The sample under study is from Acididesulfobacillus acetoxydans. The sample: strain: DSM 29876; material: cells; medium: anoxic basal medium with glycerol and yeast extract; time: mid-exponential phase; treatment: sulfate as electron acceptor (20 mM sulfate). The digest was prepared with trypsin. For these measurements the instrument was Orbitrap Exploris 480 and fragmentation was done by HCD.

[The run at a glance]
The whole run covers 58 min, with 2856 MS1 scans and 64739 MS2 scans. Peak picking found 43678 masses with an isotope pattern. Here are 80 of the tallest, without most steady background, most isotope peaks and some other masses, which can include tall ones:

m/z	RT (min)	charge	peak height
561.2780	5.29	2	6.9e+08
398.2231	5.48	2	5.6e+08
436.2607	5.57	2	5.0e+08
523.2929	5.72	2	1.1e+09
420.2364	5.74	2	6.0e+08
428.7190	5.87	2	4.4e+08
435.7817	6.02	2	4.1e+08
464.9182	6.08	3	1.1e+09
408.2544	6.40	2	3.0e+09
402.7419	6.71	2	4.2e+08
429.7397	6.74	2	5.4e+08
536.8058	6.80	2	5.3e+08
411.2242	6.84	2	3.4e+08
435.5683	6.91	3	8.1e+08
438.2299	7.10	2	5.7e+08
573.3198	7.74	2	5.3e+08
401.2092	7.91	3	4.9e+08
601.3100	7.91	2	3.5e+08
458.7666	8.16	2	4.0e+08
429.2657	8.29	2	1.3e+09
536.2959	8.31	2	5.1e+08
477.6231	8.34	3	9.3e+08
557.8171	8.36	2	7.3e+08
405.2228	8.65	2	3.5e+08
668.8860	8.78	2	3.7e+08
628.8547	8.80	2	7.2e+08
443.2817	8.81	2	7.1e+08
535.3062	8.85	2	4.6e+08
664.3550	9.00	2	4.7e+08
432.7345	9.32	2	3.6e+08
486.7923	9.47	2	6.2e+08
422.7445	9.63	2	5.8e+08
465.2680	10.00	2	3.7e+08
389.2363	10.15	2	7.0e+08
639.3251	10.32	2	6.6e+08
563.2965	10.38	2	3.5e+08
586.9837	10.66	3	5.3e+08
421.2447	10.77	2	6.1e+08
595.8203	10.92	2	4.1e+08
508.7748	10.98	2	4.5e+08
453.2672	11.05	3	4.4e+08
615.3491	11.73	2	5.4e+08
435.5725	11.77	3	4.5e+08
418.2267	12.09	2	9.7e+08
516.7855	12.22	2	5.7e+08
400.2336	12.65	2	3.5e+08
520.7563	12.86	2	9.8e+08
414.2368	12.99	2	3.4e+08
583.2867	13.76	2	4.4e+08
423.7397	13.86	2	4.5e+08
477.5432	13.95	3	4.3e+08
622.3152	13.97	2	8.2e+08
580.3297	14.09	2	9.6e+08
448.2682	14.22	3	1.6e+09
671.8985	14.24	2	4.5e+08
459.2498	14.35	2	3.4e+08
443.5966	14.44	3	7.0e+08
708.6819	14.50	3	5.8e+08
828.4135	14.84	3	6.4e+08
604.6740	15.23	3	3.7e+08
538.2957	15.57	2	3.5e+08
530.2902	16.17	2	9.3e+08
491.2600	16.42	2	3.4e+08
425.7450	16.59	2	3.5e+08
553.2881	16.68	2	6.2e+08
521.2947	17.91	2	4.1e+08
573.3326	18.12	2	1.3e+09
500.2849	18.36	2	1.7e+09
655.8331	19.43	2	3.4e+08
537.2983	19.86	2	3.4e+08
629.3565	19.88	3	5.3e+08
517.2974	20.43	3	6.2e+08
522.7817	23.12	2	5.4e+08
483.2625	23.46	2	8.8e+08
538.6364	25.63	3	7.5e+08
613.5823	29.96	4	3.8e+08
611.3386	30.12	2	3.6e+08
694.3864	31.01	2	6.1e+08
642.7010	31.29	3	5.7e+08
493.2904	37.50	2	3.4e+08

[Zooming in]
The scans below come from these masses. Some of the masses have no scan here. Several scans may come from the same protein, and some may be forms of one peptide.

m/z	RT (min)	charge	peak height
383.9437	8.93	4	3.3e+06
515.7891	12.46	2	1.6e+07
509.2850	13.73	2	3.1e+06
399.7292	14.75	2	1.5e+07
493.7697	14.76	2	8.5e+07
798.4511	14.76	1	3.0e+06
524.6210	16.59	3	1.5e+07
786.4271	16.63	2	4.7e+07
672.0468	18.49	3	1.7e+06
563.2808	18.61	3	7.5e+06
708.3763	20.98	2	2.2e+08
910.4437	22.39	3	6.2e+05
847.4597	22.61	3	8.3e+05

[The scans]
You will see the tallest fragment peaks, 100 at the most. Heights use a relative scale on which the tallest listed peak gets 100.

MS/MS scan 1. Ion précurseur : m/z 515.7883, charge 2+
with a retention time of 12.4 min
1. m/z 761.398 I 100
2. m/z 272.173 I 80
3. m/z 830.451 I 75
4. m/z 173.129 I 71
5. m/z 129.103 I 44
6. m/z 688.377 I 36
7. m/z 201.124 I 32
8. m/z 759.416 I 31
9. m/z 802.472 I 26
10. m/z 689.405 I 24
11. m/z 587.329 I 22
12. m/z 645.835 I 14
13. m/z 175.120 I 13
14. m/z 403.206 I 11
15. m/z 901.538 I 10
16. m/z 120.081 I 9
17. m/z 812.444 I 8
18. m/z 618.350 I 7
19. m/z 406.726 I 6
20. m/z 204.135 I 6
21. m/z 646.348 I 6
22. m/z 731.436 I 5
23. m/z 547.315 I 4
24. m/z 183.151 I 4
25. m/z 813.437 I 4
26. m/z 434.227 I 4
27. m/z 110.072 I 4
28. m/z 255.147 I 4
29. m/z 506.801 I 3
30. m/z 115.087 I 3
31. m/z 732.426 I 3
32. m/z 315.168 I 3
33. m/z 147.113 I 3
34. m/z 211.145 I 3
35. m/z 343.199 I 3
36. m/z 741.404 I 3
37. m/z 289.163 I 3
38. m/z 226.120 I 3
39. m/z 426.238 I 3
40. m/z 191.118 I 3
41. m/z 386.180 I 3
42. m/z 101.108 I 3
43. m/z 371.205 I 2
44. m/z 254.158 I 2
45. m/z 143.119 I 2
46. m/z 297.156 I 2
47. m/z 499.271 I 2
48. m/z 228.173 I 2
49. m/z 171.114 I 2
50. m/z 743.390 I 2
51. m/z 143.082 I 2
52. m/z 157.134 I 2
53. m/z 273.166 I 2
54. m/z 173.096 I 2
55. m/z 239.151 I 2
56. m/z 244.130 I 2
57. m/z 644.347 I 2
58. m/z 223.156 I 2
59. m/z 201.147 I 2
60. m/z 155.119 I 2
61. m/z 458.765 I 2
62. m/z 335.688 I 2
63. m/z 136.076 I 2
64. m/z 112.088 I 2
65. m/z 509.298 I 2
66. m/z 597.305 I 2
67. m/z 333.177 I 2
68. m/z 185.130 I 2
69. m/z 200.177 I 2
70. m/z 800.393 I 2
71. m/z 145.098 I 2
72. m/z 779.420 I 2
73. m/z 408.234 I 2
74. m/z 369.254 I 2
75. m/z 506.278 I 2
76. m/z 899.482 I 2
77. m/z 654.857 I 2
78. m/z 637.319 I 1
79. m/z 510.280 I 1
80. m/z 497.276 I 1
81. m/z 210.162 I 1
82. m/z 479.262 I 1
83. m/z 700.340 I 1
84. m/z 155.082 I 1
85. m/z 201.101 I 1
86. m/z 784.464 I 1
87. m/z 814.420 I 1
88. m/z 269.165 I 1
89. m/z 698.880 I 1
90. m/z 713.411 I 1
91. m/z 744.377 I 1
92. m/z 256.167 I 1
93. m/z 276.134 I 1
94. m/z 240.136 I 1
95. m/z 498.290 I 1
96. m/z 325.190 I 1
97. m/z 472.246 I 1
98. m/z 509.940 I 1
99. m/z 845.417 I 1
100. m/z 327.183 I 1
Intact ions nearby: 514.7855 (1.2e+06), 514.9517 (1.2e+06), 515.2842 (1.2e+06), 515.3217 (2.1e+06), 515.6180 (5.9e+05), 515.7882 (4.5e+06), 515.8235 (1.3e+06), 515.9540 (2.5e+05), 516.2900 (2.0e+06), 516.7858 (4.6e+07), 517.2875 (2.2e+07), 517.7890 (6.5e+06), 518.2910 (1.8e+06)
Call: SIAATAINGGR
Probability: 0.99
Protein: 3-isopropylmalate dehydratase (DEACI_0558, A0A8S0XX40)
Peak annotations: 112.09 immonium R-NH3; 115.09 int(AA-CO); 143.08 int(AA); 157.13 int(IA-CO); 173.13 a2; 175.12 y1; 185.13 int(IA); 201.12 b2; 226.12 int(AAT-H2O); 244.13 int(AAT); 256.17 int(IAA); 289.16 y3; 315.17 int(AATA); 325.19 b4-H2O; 335.69 y7-H2O 2+; 343.20 b4; 371.21 y8-H2O 2+; 386.18 y4-NH3; 403.21 y4; 406.73 y9-H2O 2+; 426.24 b5-H2O; 497.28 b6-H2O; 587.33 y6; 688.38 y7; 741.40 y8-H2O; 759.42 y8; 812.44 y9-H2O; 830.45 y9
Likely interfering peptide: KVALALTEGK [z=2] - 147.11 y1; 204.14 y2; 228.17 b2; 333.18 y3; 434.23 y4; 547.32 y5; 618.35 y6; 731.44 y7; 802.47 y8; 901.54 y9

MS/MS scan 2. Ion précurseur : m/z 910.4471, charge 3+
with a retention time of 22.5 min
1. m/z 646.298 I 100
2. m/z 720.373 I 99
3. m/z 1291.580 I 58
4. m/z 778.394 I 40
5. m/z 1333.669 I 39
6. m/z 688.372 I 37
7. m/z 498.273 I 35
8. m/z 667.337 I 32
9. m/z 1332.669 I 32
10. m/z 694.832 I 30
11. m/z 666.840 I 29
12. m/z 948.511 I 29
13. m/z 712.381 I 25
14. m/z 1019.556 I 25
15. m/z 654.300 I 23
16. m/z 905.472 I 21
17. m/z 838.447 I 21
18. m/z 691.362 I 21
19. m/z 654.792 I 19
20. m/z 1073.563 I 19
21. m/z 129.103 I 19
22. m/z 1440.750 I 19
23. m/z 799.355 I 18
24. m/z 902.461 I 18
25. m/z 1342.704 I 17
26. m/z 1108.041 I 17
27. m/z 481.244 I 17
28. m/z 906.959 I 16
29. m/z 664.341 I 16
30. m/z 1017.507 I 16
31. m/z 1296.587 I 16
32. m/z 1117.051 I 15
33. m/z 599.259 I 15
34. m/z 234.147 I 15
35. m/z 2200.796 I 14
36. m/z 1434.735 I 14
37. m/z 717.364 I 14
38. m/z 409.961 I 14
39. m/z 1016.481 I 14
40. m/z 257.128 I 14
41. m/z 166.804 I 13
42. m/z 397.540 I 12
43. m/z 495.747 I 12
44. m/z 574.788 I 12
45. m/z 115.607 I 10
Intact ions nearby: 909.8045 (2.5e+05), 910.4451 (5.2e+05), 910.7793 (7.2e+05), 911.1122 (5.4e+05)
Call: AAAGQVPTAAEEAETPSEAGISGETGISK
Probability: 0.90
Protein: 3-isopropylmalate dehydratase (DEACI_0558, A0A8S0XX40)
Peak annotations: 129.10 y1-H2O; 234.15 y2; 257.13 int(AGQ); 481.24 b6-NH3; 498.27 b6; 574.79 y12 2+; 666.84 y14 2+; 667.34 y14 2+ iso1; 691.36 y7; 717.36 y15 2+; 778.39 y8; 838.45 b10; 948.51 y10; 1019.56 y11; 1108.04 y23-NH3 2+; 1296.59 b14; 1332.67 y14; 1333.67 y14 iso1

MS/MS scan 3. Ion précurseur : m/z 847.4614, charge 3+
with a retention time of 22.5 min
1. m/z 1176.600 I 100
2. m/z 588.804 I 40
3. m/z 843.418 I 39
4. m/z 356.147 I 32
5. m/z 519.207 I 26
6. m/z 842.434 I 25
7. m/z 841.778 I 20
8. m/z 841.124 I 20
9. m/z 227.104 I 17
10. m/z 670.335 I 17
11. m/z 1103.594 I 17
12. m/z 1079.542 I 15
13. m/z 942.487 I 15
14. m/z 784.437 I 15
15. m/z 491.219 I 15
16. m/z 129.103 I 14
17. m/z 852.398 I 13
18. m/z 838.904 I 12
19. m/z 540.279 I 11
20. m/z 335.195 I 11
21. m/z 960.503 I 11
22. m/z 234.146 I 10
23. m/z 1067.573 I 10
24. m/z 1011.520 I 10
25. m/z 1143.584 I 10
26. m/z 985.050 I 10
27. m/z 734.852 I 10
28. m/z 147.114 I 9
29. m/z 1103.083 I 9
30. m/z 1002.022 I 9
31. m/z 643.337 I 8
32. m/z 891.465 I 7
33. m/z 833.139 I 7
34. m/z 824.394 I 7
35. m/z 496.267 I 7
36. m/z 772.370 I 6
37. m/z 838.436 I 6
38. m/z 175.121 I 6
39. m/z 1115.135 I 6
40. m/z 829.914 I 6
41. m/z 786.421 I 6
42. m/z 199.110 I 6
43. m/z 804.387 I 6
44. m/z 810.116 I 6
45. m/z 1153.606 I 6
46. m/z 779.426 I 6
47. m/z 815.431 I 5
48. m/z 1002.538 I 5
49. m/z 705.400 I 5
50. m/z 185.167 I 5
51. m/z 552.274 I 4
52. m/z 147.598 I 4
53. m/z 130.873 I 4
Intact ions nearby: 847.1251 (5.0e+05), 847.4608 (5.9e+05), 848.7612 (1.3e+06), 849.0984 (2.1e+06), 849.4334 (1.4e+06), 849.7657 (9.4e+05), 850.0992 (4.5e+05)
Call: STPGLELNRRGNIVADPETLATSK with an M+1 precursor
Probability: 0.65
Protein: Ferredoxin-NADP+ reductase (DEACI_2509, A0A8S0VXP4), if the peptide is right
Peak annotations: 129.10 y1-H2O; 147.11 y1; 234.15 y2; 335.20 y3; 786.42 y15 2+; 841.12 parent-H2O 3+; 960.50 b18 2+; 1002.02 b19-H2O 2+; 1067.57 b20 2+; 1103.08 b21 2+; 1103.59 b21 2+ iso1; 1153.61 b22 2+

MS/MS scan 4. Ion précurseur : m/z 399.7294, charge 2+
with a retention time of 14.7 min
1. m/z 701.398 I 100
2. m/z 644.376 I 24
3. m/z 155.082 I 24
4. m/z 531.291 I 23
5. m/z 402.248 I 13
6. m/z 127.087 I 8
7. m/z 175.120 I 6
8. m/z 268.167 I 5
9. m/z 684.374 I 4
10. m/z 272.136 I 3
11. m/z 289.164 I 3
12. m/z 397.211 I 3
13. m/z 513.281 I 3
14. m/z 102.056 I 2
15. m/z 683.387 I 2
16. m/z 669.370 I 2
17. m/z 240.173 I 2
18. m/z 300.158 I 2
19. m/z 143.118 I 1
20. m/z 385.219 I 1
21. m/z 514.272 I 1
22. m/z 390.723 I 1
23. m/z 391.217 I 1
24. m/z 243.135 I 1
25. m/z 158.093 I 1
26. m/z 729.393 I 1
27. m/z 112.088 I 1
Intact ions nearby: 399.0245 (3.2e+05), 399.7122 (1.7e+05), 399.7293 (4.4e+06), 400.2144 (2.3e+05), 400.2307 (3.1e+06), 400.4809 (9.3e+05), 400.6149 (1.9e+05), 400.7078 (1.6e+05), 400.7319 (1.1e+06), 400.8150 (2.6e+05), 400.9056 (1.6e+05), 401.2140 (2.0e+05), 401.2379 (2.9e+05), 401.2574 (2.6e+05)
Call: PGLELNR
Probability: 0.99
Protein: Ferredoxin-NADP+ reductase (DEACI_2509, A0A8S0VXP4)
Peak annotations: 102.06 immonium E; 112.09 immonium R-NH3; 127.09 a2; 155.08 b2; 158.09 y1-NH3; 175.12 y1; 240.17 a3; 243.14 int(LE); 268.17 b3; 272.14 y2-NH3; 289.16 y2; 300.16 int(GLE); 385.22 y3-NH3; 390.72 parent-H2O 2+; 391.22 parent-NH3 2+; 397.21 b4; 402.25 y3; 513.28 y4-H2O; 531.29 y4; 644.38 y5; 683.39 y6-H2O; 684.37 y6-NH3; 701.40 y6

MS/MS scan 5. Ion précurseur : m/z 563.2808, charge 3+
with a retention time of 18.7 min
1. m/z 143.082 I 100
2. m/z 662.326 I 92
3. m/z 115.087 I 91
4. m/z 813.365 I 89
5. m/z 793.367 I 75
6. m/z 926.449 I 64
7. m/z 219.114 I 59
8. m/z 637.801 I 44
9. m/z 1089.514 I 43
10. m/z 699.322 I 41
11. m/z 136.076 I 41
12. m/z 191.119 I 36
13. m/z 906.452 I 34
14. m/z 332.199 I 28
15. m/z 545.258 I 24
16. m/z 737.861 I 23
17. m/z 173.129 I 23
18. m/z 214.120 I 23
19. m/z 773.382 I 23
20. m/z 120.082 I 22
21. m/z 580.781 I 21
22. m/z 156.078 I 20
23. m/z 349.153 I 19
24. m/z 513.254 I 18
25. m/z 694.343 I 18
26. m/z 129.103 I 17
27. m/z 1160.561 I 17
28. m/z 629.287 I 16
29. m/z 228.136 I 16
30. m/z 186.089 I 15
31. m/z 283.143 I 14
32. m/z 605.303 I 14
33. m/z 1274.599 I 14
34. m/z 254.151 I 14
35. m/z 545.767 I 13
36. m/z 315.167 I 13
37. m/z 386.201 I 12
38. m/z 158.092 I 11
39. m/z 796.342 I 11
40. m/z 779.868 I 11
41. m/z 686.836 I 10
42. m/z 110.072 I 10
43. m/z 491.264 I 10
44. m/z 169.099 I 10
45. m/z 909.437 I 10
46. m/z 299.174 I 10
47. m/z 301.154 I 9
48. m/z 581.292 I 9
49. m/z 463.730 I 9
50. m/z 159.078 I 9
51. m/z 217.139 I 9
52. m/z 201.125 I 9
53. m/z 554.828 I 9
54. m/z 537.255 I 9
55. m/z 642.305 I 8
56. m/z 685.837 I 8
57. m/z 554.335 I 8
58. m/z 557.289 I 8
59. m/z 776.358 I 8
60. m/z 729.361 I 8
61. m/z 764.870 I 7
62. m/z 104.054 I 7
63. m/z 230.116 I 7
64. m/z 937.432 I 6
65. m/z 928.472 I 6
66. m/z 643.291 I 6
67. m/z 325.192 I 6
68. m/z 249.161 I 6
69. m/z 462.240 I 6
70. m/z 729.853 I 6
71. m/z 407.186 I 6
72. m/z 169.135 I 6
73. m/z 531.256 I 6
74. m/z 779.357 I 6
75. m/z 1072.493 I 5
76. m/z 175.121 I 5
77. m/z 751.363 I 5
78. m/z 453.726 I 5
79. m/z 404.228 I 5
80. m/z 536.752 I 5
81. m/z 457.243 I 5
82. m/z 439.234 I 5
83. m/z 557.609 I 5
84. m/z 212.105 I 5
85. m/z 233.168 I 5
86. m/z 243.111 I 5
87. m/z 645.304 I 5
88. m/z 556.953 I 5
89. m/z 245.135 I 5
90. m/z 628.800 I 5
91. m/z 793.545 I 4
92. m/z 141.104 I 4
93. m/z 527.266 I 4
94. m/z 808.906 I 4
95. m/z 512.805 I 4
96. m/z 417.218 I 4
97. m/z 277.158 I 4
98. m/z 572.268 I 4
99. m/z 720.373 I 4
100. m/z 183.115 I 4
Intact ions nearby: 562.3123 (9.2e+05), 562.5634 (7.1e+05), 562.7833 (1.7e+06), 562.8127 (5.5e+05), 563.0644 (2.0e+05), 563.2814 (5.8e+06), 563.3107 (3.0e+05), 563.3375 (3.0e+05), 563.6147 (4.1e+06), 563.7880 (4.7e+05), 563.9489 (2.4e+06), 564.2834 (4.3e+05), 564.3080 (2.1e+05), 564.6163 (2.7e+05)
Call: AAASINAYLNGENRSH
Probability: 0.99
Protein: Ferredoxin-NADP+ reductase (DEACI_2509, A0A8S0VXP4)
Peak annotations: 110.07 immonium H; 115.09 a2; 136.08 immonium Y; 143.08 b2; 156.08 y1; 158.09 int(NA-CO); 159.08 int(AS); 173.13 int(SI-CO); 183.12 int(SI-H2O); 186.09 int(NA); 201.13 int(SI); 212.11 int(AAS-H2O); 214.12 b3; 228.14 int(IN); 230.12 int(AAS); 243.11 y2; 249.16 int(YL-CO); 277.16 int(YL); 283.14 b4-H2O; 299.17 int(INA); 301.15 b4; 315.17 int(SIN); 349.15 int(NAY); 407.19 y7 2+; 462.24 int(INAY); 463.73 y8 2+; 513.25 y4; 536.75 y9-NH3 2+; 545.26 y9 2+; 557.61 parent-NH3 3+; 572.27 y10-NH3 2+; 580.78 y10 2+; 628.80 y11-H2O 2+; 629.29 y11-NH3 2+; 637.80 y11 2+; 642.31 y5; 685.84 y12-NH3 2+; 694.34 y12 2+; 699.32 y6; 737.86 y13 2+; 764.87 y14-NH3 2+; 773.38 y14 2+; 796.34 y7-NH3; 808.91 y15 2+; 813.37 y7; 909.44 y8-NH3; 926.45 y8; 1072.49 y9-NH3; 1089.51 y9; 1160.56 y10; 1274.60 y11

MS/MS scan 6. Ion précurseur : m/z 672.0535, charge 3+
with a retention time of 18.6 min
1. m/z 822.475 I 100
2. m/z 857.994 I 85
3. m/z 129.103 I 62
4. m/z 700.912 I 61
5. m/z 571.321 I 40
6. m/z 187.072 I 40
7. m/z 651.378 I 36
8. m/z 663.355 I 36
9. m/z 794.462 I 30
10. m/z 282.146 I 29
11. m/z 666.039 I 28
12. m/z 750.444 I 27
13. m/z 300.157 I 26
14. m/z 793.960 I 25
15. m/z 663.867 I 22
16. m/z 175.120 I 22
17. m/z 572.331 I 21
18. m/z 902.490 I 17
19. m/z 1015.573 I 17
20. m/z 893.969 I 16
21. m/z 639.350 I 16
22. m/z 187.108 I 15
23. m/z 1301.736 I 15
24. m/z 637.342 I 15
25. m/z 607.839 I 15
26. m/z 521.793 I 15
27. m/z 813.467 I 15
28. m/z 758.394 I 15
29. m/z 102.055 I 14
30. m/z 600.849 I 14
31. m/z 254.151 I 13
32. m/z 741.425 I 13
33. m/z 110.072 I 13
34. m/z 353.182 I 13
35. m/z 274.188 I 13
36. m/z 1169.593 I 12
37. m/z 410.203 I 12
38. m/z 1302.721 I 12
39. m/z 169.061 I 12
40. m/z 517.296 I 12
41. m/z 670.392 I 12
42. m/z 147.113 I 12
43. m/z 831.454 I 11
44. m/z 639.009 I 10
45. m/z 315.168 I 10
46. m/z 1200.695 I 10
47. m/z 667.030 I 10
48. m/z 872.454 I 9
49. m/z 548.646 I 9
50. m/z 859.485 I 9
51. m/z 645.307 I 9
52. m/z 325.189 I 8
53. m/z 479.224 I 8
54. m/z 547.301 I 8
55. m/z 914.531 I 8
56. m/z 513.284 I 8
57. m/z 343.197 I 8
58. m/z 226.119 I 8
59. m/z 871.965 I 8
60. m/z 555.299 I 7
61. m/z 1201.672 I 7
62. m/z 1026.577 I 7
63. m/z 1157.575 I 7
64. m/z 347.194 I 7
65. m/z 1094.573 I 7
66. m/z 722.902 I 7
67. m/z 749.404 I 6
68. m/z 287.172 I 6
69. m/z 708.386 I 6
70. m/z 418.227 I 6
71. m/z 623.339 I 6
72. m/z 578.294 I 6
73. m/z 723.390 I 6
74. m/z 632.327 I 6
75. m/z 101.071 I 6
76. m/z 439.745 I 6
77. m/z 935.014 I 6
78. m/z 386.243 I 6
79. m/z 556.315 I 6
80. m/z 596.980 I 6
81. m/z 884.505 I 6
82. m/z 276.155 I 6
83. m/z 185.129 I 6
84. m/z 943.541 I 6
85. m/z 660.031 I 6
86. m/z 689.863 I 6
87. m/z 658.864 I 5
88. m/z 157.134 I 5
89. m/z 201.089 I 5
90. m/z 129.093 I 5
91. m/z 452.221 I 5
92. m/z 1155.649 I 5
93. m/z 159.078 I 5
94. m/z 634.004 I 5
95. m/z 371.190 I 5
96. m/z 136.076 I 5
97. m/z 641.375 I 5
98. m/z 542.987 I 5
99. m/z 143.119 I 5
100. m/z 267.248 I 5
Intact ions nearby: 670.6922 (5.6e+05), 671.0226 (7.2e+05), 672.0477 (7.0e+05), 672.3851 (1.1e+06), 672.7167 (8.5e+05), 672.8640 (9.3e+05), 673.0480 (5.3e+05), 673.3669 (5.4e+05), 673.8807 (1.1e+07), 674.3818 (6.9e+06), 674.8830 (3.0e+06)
Call: EGLAGSVVTGKLAAKDVAAEK
Probability: 0.90
Protein: 3-isopropylmalate dehydratase (DEACI_0558, A0A8S0XX40)
Peak annotations: 102.06 a1; 129.10 y1-H2O; 147.11 y1; 157.13 int(LA-CO); 159.08 a2; 169.06 b2-H2O; 185.13 int(LA); 187.07 b2; 187.11 int(SV); 201.09 int(AE); 276.16 y2; 282.15 b3-H2O; 287.17 int(TGK); 300.16 b3; 315.17 int(AKD); 343.20 a4; 347.19 y3; 353.18 b4-H2O; 371.19 b4; 386.24 int(VTGK); 410.20 b5-H2O; 418.23 y4; 517.30 y5; 572.33 y11 2+; 600.85 y12 2+; 632.33 y6; 651.38 y13 2+; 666.04 parent-H2O 3+; 700.91 y14 2+; 741.43 y15-H2O 2+; 749.40 b16 2+; 750.44 y15 2+; 793.96 y16 2+; 794.46 y16 2+ iso1; 813.47 y17-H2O 2+; 822.48 y17 2+; 831.45 y8; 857.99 y18 2+; 902.49 y9; 914.53 y19 2+; 1015.57 y10; 1200.70 y12; 1301.74 y13

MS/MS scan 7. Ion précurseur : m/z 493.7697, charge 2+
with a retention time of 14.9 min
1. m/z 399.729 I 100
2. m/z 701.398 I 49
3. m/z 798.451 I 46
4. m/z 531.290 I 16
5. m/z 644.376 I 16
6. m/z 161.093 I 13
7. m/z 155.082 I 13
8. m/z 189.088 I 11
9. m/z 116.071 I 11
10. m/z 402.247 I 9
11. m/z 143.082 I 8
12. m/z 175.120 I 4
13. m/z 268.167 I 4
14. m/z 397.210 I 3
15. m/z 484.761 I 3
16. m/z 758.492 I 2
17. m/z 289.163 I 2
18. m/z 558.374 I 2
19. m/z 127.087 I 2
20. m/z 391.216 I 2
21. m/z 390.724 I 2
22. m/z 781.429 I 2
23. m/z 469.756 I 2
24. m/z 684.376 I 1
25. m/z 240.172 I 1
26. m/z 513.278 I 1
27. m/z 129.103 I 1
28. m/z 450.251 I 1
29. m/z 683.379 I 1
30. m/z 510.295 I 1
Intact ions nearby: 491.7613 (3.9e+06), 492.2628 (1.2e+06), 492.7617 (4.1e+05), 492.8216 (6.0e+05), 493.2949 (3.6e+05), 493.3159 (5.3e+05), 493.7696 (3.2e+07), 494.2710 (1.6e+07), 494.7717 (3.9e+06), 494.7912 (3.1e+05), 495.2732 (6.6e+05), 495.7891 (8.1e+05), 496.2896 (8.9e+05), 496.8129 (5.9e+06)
Relative to scan 4, the neutral mass is about 188.08 Da heavier. The two peak together, so the shorter may have broken off the longer in the ion source. Recurring here: that scan's y1, y2, y3, y4, y5 and y6.
Call: STPGLELNR
Probability: 0.99
Protein: Ferredoxin-NADP+ reductase (DEACI_2509, A0A8S0VXP4)
Peak annotations: 127.09 int(PG-CO); 155.08 int(PG); 161.09 a2; 175.12 y1; 189.09 b2; 268.17 int(PGL); 289.16 y2; 390.72 y7-H2O 2+; 391.22 y7-NH3 2+; 397.21 int(PGLE); 399.73 y7 2+; 402.25 y3; 450.25 y8 2+; 484.76 parent-H2O 2+; 510.30 int(PGLEL); 513.28 y4-H2O; 531.29 y4; 644.38 y5; 684.38 y6-NH3; 701.40 y6; 781.43 y7-NH3; 798.45 y7

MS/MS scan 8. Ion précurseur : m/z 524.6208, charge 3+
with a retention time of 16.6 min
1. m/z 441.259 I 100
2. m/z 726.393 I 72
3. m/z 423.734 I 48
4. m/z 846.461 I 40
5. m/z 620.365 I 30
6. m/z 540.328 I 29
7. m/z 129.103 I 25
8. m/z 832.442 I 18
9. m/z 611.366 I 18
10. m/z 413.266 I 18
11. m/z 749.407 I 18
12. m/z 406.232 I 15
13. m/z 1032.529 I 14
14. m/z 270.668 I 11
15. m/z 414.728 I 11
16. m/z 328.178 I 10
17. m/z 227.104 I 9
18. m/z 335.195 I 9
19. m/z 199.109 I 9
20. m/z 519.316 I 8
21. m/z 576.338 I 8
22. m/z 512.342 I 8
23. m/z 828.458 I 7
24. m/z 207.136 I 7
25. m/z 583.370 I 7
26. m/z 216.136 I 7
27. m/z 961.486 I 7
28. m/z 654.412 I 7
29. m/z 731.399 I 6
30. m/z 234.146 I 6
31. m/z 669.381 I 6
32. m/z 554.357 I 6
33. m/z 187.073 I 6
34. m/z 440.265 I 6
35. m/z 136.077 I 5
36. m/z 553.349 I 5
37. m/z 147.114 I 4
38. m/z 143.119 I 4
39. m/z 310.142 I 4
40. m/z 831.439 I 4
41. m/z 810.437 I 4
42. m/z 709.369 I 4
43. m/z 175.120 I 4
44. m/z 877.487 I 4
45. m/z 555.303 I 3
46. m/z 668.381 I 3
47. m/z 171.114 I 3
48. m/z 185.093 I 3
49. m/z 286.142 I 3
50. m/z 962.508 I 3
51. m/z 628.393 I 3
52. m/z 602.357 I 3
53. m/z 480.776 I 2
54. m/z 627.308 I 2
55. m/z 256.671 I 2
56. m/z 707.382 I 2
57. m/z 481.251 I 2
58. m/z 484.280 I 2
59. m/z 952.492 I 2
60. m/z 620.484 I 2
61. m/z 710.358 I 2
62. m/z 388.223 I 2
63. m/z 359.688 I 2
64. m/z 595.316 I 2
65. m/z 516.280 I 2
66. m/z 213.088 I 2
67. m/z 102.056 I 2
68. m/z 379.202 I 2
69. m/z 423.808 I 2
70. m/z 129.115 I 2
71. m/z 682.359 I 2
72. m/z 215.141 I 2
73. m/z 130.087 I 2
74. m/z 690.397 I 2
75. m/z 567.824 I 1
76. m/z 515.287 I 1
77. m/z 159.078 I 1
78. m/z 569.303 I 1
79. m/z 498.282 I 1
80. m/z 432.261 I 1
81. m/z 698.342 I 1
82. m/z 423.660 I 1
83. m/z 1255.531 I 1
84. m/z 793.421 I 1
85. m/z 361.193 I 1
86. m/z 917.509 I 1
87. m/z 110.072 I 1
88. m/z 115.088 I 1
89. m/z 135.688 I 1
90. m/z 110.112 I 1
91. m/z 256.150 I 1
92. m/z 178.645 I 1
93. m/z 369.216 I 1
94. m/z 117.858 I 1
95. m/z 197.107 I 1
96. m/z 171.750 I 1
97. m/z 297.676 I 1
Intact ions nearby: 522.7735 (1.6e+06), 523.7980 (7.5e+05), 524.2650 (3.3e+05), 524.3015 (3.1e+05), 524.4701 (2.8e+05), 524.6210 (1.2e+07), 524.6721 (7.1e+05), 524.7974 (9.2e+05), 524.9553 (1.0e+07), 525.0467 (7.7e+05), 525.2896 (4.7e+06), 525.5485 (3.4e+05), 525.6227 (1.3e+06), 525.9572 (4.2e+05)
Call: RGNIVADPETLATSK
Probability: 0.99
Protein: Ferredoxin-NADP+ reductase (DEACI_2509, A0A8S0VXP4)
Peak annotations: 102.06 immonium E; 129.10 y1-H2O; 129.12 a1; 130.09 y1-NH3; 143.12 int(VA-CO); 147.11 y1; 159.08 int(AD-CO); 171.11 int(VA); 185.09 int(DP-CO); 187.07 int(AD); 197.11 b2-NH3; 199.11 int(PE-CO); 213.09 int(DP); 215.14 int(TL); 216.14 y2-H2O; 227.10 int(PE); 234.15 y2; 270.67 b5 2+; 286.14 int(VAD); 297.68 b6-NH3 2+; 328.18 b3; 335.20 y3; 388.22 y4-H2O; 406.23 y4; 413.27 a4; 414.73 y8-H2O 2+; 423.73 y8 2+; 441.26 b4; 481.25 y9 2+; 519.32 y5; 540.33 b5; 583.37 a6; 602.36 y6-H2O; 611.37 b6; 620.37 y6; 709.37 b7-NH3; 726.39 b7; 731.40 y7-H2O; 749.41 y7; 828.46 y8-H2O; 846.46 y8; 952.49 b9; 961.49 y9; 1032.53 y10

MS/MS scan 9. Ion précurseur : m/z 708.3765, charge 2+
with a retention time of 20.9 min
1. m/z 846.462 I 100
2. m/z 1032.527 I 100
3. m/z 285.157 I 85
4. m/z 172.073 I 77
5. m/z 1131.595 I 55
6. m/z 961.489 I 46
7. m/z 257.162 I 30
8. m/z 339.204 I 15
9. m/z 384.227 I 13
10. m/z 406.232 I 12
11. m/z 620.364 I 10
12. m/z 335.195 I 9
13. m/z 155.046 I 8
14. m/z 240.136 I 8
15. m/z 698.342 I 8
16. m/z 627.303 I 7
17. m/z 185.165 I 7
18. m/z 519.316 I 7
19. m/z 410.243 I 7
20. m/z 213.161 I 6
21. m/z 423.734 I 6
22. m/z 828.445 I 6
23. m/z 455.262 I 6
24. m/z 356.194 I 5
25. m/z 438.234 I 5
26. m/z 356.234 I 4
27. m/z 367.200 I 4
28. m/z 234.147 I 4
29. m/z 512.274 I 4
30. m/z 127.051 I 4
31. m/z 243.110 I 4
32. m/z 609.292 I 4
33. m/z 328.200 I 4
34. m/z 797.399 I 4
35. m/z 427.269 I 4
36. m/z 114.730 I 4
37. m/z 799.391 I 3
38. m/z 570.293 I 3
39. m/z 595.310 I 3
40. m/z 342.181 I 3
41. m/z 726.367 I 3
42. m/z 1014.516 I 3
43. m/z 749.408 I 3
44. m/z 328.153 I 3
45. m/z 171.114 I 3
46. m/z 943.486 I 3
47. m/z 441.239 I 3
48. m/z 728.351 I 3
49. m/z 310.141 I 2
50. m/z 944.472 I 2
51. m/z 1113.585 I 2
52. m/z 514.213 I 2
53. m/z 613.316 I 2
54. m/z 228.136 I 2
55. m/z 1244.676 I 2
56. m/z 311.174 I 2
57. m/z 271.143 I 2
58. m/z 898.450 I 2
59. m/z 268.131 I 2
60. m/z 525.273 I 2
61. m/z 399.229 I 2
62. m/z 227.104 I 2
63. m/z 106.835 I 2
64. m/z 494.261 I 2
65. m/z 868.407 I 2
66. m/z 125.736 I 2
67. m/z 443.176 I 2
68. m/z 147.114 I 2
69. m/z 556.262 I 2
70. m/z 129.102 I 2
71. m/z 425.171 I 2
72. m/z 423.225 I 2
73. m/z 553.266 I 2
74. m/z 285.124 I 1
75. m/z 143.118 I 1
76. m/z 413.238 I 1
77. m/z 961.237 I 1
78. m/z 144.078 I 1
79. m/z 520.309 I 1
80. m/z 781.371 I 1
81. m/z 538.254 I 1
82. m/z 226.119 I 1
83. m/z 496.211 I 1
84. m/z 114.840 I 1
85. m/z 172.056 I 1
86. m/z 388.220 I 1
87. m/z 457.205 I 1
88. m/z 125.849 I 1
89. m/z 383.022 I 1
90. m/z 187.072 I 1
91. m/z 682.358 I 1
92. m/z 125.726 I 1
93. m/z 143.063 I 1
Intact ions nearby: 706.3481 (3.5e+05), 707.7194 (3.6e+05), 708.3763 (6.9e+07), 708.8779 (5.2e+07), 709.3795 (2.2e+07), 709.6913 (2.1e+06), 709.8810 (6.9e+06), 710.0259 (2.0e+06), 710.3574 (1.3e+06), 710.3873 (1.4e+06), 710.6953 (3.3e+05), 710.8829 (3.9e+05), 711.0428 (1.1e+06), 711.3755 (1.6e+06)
Compared with scan 8, the neutral mass is about 156.10 Da lighter. Recurring here: that scan's y4, y5, y6, y7, y8, y8 2+, y9 and y10. Shifted by that mass: that scan's b3 to 172.07 (b2 here), b4 to 285.16 (b3 here), b5 to 384.23 (b4 here), b6 to 455.26 (b5 here), b7 to 570.29 (b6 here).
Call: GNIVADPETLATSK
Probability: 0.99
Protein: Ferredoxin-NADP+ reductase (DEACI_2509, A0A8S0VXP4)
Peak annotations: 129.10 y1-H2O; 143.12 int(VA-CO); 144.08 a2; 147.11 y1; 155.05 b2-NH3; 171.11 int(VA); 172.07 b2; 185.17 int(IV-CO); 187.07 int(AD); 213.16 int(IV); 227.10 int(PE); 228.14 int(NI); 234.15 y2; 257.16 a3; 268.13 b3-NH3; 285.16 b3; 310.14 int(PET-H2O); 328.15 int(PET); 335.20 y3; 356.23 a4; 367.20 b4-NH3; 384.23 b4; 388.22 y4-H2O; 406.23 y4; 423.73 y8 2+; 427.27 a5; 438.23 b5-NH3; 441.24 int(PETL); 443.18 int(DPET); 455.26 b5; 512.27 int(PETLA); 519.32 y5; 553.27 b6-NH3; 570.29 b6; 620.36 y6; 749.41 y7; 828.45 y8-H2O; 846.46 y8; 943.49 y9-H2O; 961.49 y9; 1014.52 y10-H2O; 1032.53 y10; 1113.59 y11-H2O; 1131.60 y11; 1244.68 y12

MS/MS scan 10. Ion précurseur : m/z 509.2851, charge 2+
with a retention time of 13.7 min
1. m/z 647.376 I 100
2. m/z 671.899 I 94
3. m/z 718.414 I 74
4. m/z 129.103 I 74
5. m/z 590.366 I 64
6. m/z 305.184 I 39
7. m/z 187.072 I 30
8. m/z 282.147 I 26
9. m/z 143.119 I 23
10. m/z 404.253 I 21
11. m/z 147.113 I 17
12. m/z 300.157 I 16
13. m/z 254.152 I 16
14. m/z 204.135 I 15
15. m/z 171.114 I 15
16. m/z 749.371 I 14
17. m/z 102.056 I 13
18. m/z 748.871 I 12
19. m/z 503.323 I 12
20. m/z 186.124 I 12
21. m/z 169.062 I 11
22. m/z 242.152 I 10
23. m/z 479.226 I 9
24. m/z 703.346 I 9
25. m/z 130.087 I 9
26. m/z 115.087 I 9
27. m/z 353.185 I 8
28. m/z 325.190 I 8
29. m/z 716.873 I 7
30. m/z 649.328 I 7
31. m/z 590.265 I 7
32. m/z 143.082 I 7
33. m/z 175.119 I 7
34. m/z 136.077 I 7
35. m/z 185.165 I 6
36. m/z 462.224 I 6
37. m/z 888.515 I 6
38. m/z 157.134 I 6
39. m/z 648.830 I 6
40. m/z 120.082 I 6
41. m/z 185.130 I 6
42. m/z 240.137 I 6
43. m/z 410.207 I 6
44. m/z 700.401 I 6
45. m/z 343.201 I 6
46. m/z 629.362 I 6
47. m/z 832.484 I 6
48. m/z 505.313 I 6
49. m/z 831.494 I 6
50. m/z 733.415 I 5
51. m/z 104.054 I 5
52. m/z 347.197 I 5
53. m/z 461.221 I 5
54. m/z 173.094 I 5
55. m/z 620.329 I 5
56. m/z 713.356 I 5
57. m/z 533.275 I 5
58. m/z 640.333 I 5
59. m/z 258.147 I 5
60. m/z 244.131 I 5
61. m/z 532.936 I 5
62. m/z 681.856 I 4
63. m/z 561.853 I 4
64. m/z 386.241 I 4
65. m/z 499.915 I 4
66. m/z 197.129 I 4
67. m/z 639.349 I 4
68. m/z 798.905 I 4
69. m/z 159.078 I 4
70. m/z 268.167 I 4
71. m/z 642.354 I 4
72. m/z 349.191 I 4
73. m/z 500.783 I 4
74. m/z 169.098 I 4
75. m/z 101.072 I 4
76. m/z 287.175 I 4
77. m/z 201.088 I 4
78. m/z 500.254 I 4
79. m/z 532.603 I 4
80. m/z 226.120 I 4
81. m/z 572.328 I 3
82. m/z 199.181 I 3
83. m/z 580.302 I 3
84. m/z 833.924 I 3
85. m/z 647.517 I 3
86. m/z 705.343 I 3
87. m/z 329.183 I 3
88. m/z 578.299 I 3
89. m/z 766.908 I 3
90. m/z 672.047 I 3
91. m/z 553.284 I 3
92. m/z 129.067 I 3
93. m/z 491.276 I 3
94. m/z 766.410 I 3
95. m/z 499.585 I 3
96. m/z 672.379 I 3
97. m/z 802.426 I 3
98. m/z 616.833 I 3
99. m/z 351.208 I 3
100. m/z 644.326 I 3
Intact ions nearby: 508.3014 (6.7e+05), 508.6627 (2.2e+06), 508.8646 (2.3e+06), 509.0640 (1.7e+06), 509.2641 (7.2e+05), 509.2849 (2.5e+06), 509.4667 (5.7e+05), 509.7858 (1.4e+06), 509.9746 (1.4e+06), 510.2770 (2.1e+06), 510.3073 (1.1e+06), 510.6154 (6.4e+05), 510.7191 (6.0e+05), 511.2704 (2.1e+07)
Against scan 6, this peptide measures about 996.58 Da lighter. Recurring here: scan 6's b2, b3 and y1.
Call: EGLAGSVVTGK
Probability: 0.99
Protein: 3-isopropylmalate dehydratase (DEACI_0558, A0A8S0XX40)
Peak annotations: 102.06 a1; 129.10 y1-H2O; 130.09 y1-NH3; 147.11 y1; 159.08 a2; 169.06 b2-H2O; 186.12 y2-H2O; 187.07 b2; 204.14 y2; 226.12 int(GSV-H2O); 240.14 int(VTG-H2O); 242.15 int(GLA); 244.13 int(GSV); 258.15 int(VTG); 282.15 b3-H2O; 287.18 y3-H2O; 300.16 b3; 305.18 y3; 329.18 int(LAGS); 343.20 int(GSVV); 353.19 b4-H2O; 386.24 y4-H2O; 404.25 y4; 410.21 b5-H2O; 503.32 y5; 629.36 y7-H2O; 647.38 y7; 700.40 y8-H2O; 718.41 y8; 831.49 y9; 888.52 y10

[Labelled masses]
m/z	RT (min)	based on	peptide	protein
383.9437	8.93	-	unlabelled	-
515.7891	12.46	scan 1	SIAATAINGGR	3-isopropylmalate dehydratase (A0A8S0XX40)
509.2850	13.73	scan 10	EGLAGSVVTGK	3-isopropylmalate dehydratase (A0A8S0XX40)
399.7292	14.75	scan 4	PGLELNR	Ferredoxin-NADP+ reductase (A0A8S0VXP4)
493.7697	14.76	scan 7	STPGLELNR	Ferredoxin-NADP+ reductase (A0A8S0VXP4)
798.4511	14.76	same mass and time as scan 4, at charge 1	PGLELNR	Ferredoxin-NADP+ reductase (A0A8S0VXP4)
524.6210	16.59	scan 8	RGNIVADPETLATSK	Ferredoxin-NADP+ reductase (A0A8S0VXP4)
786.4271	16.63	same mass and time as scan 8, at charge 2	RGNIVADPETLATSK	Ferredoxin-NADP+ reductase (A0A8S0VXP4)
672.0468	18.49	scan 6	EGLAGSVVTGKLAAKDVAAEK	3-isopropylmalate dehydratase (A0A8S0XX40)
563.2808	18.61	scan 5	AAASINAYLNGENRSH	Ferredoxin-NADP+ reductase (A0A8S0VXP4)
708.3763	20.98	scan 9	GNIVADPETLATSK	Ferredoxin-NADP+ reductase (A0A8S0VXP4)
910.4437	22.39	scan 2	AAAGQVPTAAEEAETPSEAGISGETGISK	3-isopropylmalate dehydratase (A0A8S0XX40)
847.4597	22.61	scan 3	STPGLELNRRGNIVADPETLATSK with an M+1 precursor (uncertain)	Ferredoxin-NADP+ reductase (A0A8S0VXP4), if the peptide is right

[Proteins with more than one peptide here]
- Scans 1, 2, 6 and 10: 4 peptides of 3-isopropylmalate dehydratase (DEACI_0558, A0A8S0XX40). These scans cover residues 505-515, 680-700 and 711-739 of its 910 residues.
- Scans 4, 5, 7, 8 and 9: 5 peptides of Ferredoxin-NADP+ reductase (DEACI_2509, A0A8S0VXP4). These scans cover residues 403-426 and 452-467 of its 467 residues. Scan 3 may belong here too.